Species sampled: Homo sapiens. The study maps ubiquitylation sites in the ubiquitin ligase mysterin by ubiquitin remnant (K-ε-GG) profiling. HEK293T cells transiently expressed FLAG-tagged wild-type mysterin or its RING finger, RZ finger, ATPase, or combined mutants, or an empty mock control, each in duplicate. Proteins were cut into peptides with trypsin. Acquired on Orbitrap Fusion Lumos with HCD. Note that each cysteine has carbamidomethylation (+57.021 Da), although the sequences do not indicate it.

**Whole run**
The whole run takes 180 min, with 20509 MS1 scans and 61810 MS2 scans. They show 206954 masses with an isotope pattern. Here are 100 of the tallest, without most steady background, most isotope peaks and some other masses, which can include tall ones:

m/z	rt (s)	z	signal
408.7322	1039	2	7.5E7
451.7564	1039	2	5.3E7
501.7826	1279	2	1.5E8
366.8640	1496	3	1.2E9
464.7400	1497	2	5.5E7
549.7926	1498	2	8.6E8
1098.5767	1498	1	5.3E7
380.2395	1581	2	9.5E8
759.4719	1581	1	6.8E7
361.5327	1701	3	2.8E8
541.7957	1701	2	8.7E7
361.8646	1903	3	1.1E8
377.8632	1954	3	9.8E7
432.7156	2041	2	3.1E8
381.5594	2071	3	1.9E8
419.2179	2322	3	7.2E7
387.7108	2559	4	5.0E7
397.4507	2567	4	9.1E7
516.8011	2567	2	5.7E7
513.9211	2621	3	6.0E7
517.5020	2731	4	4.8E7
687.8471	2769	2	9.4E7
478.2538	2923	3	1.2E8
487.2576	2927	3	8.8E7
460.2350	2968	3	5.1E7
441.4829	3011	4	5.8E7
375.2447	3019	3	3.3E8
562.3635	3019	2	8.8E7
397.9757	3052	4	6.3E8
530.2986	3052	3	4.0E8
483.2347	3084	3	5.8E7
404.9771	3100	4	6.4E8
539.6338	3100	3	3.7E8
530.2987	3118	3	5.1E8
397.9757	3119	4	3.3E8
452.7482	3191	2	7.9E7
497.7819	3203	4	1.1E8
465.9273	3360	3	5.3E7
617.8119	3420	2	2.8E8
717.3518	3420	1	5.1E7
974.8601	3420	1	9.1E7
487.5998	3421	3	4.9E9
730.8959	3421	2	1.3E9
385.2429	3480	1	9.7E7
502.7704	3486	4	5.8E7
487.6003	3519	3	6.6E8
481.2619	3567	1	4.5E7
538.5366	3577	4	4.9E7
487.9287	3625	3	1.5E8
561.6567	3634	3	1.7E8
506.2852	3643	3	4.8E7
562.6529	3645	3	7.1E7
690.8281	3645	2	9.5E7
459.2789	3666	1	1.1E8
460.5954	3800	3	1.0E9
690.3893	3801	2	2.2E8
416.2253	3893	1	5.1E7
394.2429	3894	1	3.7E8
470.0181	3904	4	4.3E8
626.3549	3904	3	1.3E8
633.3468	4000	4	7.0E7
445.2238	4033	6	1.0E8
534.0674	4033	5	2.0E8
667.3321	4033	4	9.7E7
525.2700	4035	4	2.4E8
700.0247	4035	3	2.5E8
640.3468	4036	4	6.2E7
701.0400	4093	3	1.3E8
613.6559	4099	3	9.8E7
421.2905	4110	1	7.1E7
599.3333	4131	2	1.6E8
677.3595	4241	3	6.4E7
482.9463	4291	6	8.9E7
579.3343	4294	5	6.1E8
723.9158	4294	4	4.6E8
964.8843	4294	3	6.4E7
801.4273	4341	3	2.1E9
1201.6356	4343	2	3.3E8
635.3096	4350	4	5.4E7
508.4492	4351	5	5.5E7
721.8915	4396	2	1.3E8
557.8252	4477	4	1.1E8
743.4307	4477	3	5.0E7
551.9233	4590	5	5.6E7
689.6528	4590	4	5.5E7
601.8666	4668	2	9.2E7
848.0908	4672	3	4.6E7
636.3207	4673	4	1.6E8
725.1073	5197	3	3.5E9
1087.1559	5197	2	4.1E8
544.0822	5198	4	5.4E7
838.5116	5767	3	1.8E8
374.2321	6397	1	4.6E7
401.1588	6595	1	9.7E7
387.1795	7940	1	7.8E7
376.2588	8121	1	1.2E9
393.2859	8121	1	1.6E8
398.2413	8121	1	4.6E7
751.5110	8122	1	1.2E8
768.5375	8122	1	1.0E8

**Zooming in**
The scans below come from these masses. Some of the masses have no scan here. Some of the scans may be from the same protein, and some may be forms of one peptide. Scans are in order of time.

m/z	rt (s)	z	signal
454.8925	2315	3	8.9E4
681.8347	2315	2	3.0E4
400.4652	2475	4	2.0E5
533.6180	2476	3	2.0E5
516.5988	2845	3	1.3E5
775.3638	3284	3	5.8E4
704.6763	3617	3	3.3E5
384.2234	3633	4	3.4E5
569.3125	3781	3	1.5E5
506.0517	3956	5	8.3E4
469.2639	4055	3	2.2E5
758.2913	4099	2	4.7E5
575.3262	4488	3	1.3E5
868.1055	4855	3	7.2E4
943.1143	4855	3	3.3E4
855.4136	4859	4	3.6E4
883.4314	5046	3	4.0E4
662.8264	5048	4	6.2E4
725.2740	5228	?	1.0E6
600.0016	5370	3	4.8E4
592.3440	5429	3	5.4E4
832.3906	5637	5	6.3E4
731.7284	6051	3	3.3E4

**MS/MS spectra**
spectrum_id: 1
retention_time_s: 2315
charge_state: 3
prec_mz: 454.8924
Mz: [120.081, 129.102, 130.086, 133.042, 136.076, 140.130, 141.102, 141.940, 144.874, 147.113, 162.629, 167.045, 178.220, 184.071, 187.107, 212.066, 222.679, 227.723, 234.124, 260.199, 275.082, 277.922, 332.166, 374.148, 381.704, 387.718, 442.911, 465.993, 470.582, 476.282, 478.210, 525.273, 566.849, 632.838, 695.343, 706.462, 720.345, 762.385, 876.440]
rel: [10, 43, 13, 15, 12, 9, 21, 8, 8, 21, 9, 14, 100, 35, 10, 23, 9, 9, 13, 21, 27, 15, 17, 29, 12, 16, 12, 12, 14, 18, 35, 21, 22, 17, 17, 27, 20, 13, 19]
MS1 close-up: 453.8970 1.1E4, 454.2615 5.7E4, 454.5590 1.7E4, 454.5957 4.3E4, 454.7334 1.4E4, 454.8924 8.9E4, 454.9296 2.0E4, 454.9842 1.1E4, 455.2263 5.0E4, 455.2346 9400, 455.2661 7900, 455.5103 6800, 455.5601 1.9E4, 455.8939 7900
Best match: CNVIGVK[+114.0429]NCGK, firm, 99%
Peaks accounted for:
  129.10 y1-H2O
  130.09 y1-NH3
  133.04 a1
  147.11 y1
  187.11 y2-NH3
  275.08 b2
  374.15 b3
  478.21 y4
  720.35 y5
  876.44 y7

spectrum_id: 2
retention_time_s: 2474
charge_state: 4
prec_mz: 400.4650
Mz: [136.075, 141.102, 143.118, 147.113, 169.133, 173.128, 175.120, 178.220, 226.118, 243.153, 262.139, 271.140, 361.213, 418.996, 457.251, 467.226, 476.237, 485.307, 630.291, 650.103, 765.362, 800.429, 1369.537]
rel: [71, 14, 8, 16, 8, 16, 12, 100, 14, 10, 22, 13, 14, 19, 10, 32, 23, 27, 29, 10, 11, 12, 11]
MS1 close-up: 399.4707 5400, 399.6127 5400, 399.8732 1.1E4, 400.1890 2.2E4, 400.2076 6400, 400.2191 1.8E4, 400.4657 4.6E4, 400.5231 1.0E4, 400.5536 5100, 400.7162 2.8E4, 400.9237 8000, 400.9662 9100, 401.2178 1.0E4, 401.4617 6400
Best match: LK[+114.0429]EDKAPQVDVDK, tentative, 45%; LKEDK[+114.0429]APQVDVDK, tentative, 45%
Too few site-determining ions to place the modification firmly.
Peaks accounted for (best match):
  147.11 y1
  262.14 y2
  361.21 y3
  476.24 y4
  800.43 y7

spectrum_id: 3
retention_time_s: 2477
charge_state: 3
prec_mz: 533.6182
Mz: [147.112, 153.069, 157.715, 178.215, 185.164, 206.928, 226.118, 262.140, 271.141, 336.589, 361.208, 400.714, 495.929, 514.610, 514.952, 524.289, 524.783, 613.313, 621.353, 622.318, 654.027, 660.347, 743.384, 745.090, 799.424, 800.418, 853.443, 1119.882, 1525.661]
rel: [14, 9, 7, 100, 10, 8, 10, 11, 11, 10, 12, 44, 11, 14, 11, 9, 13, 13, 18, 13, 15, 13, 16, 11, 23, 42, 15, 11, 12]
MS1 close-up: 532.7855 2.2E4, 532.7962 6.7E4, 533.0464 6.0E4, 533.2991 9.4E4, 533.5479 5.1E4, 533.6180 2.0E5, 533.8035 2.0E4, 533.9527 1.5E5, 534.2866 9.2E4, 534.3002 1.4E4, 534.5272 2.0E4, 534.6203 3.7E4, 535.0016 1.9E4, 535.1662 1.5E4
Best match: LK[+114.0429]EDKAPQVDVDK, good, 90%; LKEDK[+114.0429]APQVDVDK, speculative, 10%
Too few site-determining ions to place the modification firmly.
Peaks accounted for (best match):
  147.11 y1
  226.12 internal PQ
  262.14 y2
  361.21 y3
  400.71 y7 2+
  613.31 y11-H2O 2+
  622.32 y11 2+
  660.35 b11-H2O 2+
  743.38 y12 2+
  799.42 b6
  800.42 y7
  853.44 y8-H2O

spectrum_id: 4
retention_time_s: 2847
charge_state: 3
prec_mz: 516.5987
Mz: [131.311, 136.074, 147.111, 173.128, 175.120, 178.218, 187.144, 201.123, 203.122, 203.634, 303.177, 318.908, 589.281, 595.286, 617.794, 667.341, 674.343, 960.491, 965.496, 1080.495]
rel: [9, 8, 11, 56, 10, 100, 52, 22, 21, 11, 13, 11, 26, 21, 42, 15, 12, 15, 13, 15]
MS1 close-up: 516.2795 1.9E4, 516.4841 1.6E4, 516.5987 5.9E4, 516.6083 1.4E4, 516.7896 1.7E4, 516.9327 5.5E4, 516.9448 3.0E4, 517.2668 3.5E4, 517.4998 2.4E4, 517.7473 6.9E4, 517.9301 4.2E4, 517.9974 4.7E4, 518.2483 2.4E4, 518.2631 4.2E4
Best match: SLIGPDQK[+114.0429]EYQR, firm, 99%
Peaks accounted for:
  136.07 immonium Y
  173.13 a2
  175.12 y1
  201.12 b2
  303.18 y2
  589.28 y8 2+
  595.29 y4
  617.79 y9 2+
  674.34 y10 2+
  965.50 y6
  1080.50 y7

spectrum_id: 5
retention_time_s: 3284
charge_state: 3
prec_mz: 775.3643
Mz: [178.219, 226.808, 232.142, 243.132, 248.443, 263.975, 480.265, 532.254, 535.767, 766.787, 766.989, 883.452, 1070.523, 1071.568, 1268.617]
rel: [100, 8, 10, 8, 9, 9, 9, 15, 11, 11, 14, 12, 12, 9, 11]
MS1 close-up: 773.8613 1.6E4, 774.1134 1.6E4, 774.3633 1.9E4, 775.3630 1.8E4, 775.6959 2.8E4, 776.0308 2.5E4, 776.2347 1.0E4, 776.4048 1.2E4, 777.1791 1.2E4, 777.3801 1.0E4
Best match: [+42.0106]-SGEENPASK[+114.0429]PTPVQDVQGDGR, good, 90%
Peaks accounted for:
  232.14 y2
  532.25 y5
  535.77 y10 2+
  883.45 y16 2+
  1070.52 y10
  1268.62 y12

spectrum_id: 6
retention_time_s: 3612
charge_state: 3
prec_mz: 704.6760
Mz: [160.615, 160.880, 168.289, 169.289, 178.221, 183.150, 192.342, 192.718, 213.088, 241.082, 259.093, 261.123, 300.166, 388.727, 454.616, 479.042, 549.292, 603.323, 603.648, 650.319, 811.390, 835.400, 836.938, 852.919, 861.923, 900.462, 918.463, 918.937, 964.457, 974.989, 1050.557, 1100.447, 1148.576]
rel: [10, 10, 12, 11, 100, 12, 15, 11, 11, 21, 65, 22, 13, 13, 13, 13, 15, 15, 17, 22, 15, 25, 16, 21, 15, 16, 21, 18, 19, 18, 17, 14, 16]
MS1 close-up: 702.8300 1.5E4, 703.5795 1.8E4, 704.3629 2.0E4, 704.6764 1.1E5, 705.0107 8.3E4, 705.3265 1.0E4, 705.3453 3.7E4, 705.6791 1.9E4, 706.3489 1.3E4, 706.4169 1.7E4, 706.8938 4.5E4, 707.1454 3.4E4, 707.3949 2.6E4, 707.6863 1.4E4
Best match: YPLFEGQETGKK[+114.0429]ETIEE, fair, 65%; YPLFEGQETGK[+114.0429]KETIEE, speculative, 35%
Too few site-determining ions to place the modification firmly.
Peaks accounted for (best match):
  259.09 y2-H2O
  261.12 b2
  650.32 b5
  811.39 b13 2+
  835.40 b7
  852.92 b14-H2O 2+
  861.92 b14 2+
  918.46 b15 2+
  964.46 b8
  974.99 y16 2+
  1148.58 y9

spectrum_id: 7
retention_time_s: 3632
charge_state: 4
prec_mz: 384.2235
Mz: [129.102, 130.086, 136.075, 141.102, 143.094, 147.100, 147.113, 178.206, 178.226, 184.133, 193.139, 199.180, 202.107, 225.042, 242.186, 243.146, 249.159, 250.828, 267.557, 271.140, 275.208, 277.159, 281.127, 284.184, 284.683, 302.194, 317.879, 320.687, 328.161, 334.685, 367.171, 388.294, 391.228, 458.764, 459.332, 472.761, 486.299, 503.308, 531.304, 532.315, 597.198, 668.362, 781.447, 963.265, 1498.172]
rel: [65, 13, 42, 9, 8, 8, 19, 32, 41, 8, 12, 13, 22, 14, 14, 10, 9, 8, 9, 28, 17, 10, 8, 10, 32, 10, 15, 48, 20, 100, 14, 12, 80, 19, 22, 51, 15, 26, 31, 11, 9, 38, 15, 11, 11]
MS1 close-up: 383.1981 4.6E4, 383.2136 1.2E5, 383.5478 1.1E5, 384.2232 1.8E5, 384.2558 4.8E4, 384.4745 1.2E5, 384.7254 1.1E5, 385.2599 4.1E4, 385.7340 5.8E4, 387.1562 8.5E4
Best match: RLNFHLYMALKK, firm, 99%
Peaks accounted for:
  129.10 y1-H2O
  130.09 y1-NH3
  136.08 immonium Y
  147.11 y1
  242.19 internal LK
  275.21 y2
  334.69 b5 2+
  388.29 y3
  391.23 b6 2+
  459.33 y4
  472.76 b7 2+
  503.31 a4
  531.30 b4
  668.36 b5
  781.45 b6

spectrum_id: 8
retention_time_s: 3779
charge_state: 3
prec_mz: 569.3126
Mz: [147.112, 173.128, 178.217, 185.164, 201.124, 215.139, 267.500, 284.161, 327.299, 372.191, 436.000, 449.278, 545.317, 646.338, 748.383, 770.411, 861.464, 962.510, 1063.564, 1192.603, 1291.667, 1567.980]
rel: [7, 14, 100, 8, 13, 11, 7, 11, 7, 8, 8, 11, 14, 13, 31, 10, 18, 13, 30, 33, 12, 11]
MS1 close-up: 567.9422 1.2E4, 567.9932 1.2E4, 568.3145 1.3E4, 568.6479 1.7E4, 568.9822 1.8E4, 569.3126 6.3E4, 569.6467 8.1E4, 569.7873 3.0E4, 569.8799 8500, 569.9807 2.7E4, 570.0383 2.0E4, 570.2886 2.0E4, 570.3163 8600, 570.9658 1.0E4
Best match: LSTLVETTLK[+114.0429]ETEK, firm, 99%
Peaks accounted for:
  147.11 y1
  173.13 a2
  201.12 b2
  215.14 internal TL
  284.16 b3-H2O
  646.34 y10 2+
  748.38 y5
  861.46 y6
  962.51 y7
  1063.56 y8
  1192.60 y9
  1291.67 y10

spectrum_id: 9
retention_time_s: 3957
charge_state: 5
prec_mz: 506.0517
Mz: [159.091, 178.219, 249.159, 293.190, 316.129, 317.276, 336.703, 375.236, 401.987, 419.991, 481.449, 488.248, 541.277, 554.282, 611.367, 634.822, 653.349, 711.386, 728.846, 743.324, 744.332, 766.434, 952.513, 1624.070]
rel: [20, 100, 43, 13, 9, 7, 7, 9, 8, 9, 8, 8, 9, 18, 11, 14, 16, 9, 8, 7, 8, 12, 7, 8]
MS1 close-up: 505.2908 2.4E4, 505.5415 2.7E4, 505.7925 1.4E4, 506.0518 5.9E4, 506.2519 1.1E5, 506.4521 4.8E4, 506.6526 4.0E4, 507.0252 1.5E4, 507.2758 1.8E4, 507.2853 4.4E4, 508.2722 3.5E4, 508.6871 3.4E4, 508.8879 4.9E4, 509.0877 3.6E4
Best match: YIGTGHADTTK[+114.0429]WEWLVNQHR, good, 90%
Peaks accounted for:
  159.09 immonium W
  249.16 a2
  541.28 y8 2+
  554.28 y4
  653.35 y5
  766.43 y6
  952.51 y7

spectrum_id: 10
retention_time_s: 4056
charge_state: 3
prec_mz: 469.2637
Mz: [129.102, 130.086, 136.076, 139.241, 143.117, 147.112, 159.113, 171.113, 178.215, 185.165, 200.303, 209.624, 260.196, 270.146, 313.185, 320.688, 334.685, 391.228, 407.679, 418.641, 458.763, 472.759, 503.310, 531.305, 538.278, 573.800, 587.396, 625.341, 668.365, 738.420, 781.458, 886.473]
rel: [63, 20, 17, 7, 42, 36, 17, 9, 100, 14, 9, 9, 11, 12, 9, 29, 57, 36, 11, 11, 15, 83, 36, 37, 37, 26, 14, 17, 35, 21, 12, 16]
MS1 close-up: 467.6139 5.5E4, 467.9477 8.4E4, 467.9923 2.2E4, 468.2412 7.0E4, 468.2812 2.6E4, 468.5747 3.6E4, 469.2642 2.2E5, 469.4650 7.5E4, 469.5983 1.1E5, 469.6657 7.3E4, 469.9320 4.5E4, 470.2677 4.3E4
Compared with scan 7, this peptide measures about 128.10 Da lighter. The peaks in common include scan 7's b4, b5, b5 2+, b6, b6 2+, b7 2+ and y1. Moved by the same mass: that scan's y3 to 260.20 (y2 here).
Best match: RLNFHLYMALK, firm, 99%
Peaks accounted for:
  129.10 y1-H2O
  130.09 y1-NH3
  136.08 immonium Y
  147.11 y1
  260.20 y2
  334.69 b5 2+
  391.23 b6 2+
  472.76 b7 2+
  503.31 a4
  531.31 b4
  538.28 b8 2+
  573.80 b9 2+
  625.34 y5
  668.37 b5
  738.42 y6
  781.46 b6

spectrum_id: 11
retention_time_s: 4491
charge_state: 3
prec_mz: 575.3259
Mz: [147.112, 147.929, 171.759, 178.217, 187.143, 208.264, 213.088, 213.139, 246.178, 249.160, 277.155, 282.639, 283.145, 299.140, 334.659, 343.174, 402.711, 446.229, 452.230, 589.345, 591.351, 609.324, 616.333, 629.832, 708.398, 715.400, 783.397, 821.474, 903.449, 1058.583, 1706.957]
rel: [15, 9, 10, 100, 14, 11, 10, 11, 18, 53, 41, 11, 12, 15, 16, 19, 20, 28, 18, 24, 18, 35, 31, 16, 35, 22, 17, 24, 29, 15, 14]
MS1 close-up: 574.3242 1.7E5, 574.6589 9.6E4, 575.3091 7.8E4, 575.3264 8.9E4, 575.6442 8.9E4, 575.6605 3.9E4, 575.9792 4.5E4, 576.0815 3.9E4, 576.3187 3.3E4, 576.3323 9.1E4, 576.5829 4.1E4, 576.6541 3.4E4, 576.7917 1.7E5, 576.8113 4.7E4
Best match: IYLYLTK[+114.0429]VGISPDK, good, 90%
Peaks accounted for:
  147.11 y1
  249.16 a2
  277.16 b2
  446.23 y4
  616.33 y6
  715.40 y7
  1058.58 y9

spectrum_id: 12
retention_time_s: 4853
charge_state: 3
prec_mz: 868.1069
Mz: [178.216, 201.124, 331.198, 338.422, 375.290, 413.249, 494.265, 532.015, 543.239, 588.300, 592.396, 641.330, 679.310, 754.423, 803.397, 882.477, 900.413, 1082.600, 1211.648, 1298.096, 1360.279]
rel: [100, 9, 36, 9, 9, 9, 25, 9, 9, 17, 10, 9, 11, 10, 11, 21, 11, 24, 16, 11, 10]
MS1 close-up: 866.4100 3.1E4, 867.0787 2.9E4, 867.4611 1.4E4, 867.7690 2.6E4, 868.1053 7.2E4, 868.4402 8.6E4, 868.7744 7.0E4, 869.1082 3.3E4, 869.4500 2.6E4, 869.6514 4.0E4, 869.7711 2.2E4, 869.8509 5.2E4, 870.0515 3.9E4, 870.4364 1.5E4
Best match: EVTVK[+114.0429]GIDASDYQTVQIFYPSK, good, 90%
Peaks accounted for:
  201.12 a2
  331.20 y3
  494.27 y4
  641.33 y5
  754.42 y6
  882.48 y7
  1082.60 y9

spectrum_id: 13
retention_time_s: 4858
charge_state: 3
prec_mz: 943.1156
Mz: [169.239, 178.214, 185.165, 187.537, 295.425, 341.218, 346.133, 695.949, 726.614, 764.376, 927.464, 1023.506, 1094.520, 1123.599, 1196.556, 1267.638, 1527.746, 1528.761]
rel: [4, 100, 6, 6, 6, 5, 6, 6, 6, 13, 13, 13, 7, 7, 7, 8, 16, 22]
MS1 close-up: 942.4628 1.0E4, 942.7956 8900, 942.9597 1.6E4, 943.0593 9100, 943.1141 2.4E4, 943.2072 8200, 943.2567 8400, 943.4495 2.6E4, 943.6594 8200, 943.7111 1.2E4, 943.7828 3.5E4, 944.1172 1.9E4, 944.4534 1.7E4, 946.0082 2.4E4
Best match: VLQQGDIGECAEPYMIFK[+114.0429]EADATK, tentative, 55%
Peaks accounted for:
  185.17 a2
  341.22 b3
  764.38 y12 2+
  1023.51 y8
  1267.64 y10
  1527.75 y12
  1528.76 y12 13C

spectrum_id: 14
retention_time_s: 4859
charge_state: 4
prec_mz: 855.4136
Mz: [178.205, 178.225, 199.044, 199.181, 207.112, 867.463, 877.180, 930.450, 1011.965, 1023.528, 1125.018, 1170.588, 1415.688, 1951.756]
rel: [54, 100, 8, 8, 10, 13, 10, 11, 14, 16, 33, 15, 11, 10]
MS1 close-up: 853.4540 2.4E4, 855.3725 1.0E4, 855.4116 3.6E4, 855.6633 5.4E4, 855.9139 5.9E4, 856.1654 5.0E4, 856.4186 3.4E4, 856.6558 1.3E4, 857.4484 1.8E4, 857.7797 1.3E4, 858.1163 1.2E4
Best match: ITHSPLTICFPEYTGANK[+114.0429]YDEAASYIQSK, tentative, 60%
Peaks accounted for:
  867.46 y8
  930.45 y16 2+
  1011.97 y17 2+
  1023.53 b9
  1125.02 y19 2+
  1170.59 b10

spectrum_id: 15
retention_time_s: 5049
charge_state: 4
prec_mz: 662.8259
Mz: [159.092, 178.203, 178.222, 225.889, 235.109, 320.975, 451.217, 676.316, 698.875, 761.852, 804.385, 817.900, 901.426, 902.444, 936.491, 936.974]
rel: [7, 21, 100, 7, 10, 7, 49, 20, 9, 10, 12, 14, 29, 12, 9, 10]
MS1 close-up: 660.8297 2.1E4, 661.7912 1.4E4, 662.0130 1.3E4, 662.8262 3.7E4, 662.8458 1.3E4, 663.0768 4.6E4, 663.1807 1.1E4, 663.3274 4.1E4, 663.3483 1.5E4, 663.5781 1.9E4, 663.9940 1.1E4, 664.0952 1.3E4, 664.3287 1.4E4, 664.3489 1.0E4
Best match: DFAK[+114.0429]AVFSHCPFLLPQGEDVEK, tentative, 60%
Peaks accounted for:
  235.11 a2
  451.22 y8 2+
  676.32 y6
  804.39 y7
  817.90 b13 2+
  901.43 y8

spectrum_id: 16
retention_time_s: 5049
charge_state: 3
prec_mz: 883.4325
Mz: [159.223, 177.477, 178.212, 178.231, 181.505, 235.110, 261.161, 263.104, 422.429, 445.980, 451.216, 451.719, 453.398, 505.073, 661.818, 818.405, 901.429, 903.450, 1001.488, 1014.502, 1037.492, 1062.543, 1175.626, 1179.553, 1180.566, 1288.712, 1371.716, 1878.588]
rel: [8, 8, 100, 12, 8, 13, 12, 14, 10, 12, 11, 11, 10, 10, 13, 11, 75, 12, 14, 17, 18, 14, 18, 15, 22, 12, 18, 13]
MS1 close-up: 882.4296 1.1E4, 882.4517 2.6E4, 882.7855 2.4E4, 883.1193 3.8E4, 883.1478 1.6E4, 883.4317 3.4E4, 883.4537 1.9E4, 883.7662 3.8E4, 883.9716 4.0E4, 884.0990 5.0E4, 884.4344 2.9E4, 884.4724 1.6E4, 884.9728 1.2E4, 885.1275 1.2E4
Best match: DFAK[+114.0429]AVFSHCPFLLPQGEDVEK, tentative, 60%
Peaks accounted for:
  235.11 a2
  263.10 b2
  451.22 y8 2+
  451.72 y8 2+ 13C
  901.43 y8
  1001.49 y17 2+
  1014.50 y9
  1371.72 y12

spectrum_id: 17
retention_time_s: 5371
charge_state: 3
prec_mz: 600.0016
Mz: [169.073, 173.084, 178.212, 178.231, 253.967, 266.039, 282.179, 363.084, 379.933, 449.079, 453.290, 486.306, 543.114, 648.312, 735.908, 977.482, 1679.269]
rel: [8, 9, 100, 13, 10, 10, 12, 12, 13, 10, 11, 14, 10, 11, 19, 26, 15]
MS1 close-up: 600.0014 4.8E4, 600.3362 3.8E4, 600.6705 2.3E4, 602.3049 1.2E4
Best match: VDLPLAVLSK[+114.0429]MDINR, tentative, 60%
Peaks accounted for:
  648.31 y5
  735.91 y12 2+
  977.48 y7

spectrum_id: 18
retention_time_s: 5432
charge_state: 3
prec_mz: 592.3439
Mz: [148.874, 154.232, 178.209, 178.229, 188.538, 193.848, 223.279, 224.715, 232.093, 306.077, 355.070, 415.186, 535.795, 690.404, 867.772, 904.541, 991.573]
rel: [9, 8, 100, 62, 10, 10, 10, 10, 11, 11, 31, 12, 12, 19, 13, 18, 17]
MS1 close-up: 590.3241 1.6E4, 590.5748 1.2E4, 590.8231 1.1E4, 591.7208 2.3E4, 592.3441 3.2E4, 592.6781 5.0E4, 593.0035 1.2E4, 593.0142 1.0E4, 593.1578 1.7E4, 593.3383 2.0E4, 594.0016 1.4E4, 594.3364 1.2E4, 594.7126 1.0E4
Best match: EVLSK[+114.0429]LSTLVETTLK, tentative, 60%
Peaks accounted for:
  690.40 y6
  904.54 y8
  991.57 y9

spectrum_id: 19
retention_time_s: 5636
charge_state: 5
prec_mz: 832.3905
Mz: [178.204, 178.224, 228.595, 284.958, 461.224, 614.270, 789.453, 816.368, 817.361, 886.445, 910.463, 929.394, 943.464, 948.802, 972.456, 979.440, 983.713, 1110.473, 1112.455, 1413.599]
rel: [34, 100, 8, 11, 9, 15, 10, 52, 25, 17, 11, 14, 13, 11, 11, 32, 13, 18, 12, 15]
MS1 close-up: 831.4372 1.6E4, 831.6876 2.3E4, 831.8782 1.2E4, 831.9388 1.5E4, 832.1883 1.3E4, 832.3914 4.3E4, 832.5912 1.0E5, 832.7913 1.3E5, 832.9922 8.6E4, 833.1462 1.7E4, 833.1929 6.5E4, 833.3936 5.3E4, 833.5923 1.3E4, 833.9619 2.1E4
Best match: MPPPQAFTCNTADAPSKDIFVK[+114.0429]LTTMAMYPEDHYR, speculative, 30%; MPPPQAFTCNTADAPSK[+114.0429]DIFVKLTTMAMYPEDHYR, speculative, 30%
Too few site-determining ions to place the modification firmly.
Peaks accounted for (best match):
  816.37 y6
  979.44 y7
  1110.47 y8
  1413.60 y11

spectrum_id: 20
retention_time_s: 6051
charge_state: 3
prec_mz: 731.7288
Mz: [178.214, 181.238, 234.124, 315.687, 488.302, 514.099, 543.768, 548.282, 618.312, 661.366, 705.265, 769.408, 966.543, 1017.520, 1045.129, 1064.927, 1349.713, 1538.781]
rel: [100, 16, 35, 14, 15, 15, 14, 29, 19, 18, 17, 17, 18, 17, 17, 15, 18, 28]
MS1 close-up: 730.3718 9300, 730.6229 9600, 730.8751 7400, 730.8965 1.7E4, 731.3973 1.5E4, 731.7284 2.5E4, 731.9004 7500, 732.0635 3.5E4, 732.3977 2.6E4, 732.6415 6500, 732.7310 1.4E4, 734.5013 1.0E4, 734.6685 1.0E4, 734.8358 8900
Best match: NFPALLSTGEFLK[+114.0429]LPFER, good, 90%
Peaks accounted for:
  234.12 a2
  548.28 y4
  661.37 y5
  769.41 y12 2+
  966.54 y16 2+
  1349.71 y10

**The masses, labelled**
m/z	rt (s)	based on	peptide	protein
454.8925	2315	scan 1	CNVIGVK[+114.0429]NCGK	RHOT1
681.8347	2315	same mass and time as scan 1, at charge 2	CNVIGVK[+114.0429]NCGK	RHOT1
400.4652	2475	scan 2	LK[+114.0429]EDKAPQVDVDK (site uncertain)	GARS1
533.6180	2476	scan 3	LK[+114.0429]EDKAPQVDVDK (site uncertain)	GARS1
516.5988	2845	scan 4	SLIGPDQK[+114.0429]EYQR	DOCK7
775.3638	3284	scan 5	[+42.0106]-SGEENPASK[+114.0429]PTPVQDVQGDGR	PAFAH1B3
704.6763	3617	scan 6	YPLFEGQETGKK[+114.0429]ETIEE (site uncertain)	GARS1
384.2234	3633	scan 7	RLNFHLYMALKK	BYSL
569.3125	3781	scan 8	LSTLVETTLK[+114.0429]ETEK	PPP5C
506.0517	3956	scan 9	YIGTGHADTTK[+114.0429]WEWLVNQHR	SF3B5
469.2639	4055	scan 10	RLNFHLYMALK	BYSL
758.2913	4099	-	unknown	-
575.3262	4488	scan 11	IYLYLTK[+114.0429]VGISPDK	GARS1
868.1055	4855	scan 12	EVTVK[+114.0429]GIDASDYQTVQIFYPSK	PREP
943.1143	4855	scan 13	VLQQGDIGECAEPYMIFK[+114.0429]EADATK (uncertain)	DOCK7, if the peptide is right
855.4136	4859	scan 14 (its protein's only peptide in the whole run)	ITHSPLTICFPEYTGANK[+114.0429]YDEAASYIQSK (uncertain)	GNAI2, if the peptide is right (rests on one peptide)
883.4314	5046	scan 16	DFAK[+114.0429]AVFSHCPFLLPQGEDVEK (uncertain)	DCP2, if the peptide is right
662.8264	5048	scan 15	DFAK[+114.0429]AVFSHCPFLLPQGEDVEK (uncertain)	DCP2, if the peptide is right
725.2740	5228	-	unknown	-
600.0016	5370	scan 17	VDLPLAVLSK[+114.0429]MDINR (uncertain)	DCTPP1, if the peptide is right
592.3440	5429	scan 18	EVLSK[+114.0429]LSTLVETTLK (uncertain)	PPP5C, if the peptide is right
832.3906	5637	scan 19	MPPPQAFTCNTADAPSKDIFVK[+114.0429]LTTMAMYPEDHYR (only a guess)	a variant or close relative of RHOT1, if the peptide is right
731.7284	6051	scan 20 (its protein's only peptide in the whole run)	NFPALLSTGEFLK[+114.0429]LPFER	KLHL9 (or a close relative) (rests on one peptide)

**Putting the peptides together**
- Scans 2, 3, 6 and 11: 3 peptides of Glycine--tRNA ligase (GARS1, P41250). These scans cover residues 81-93, 413-426 and 723-739 of its 739 residues.
- Scans 7 and 10: 2 peptides of Bystin (BYSL, Q13895). These scans cover residues 267-278 of its 437 residues.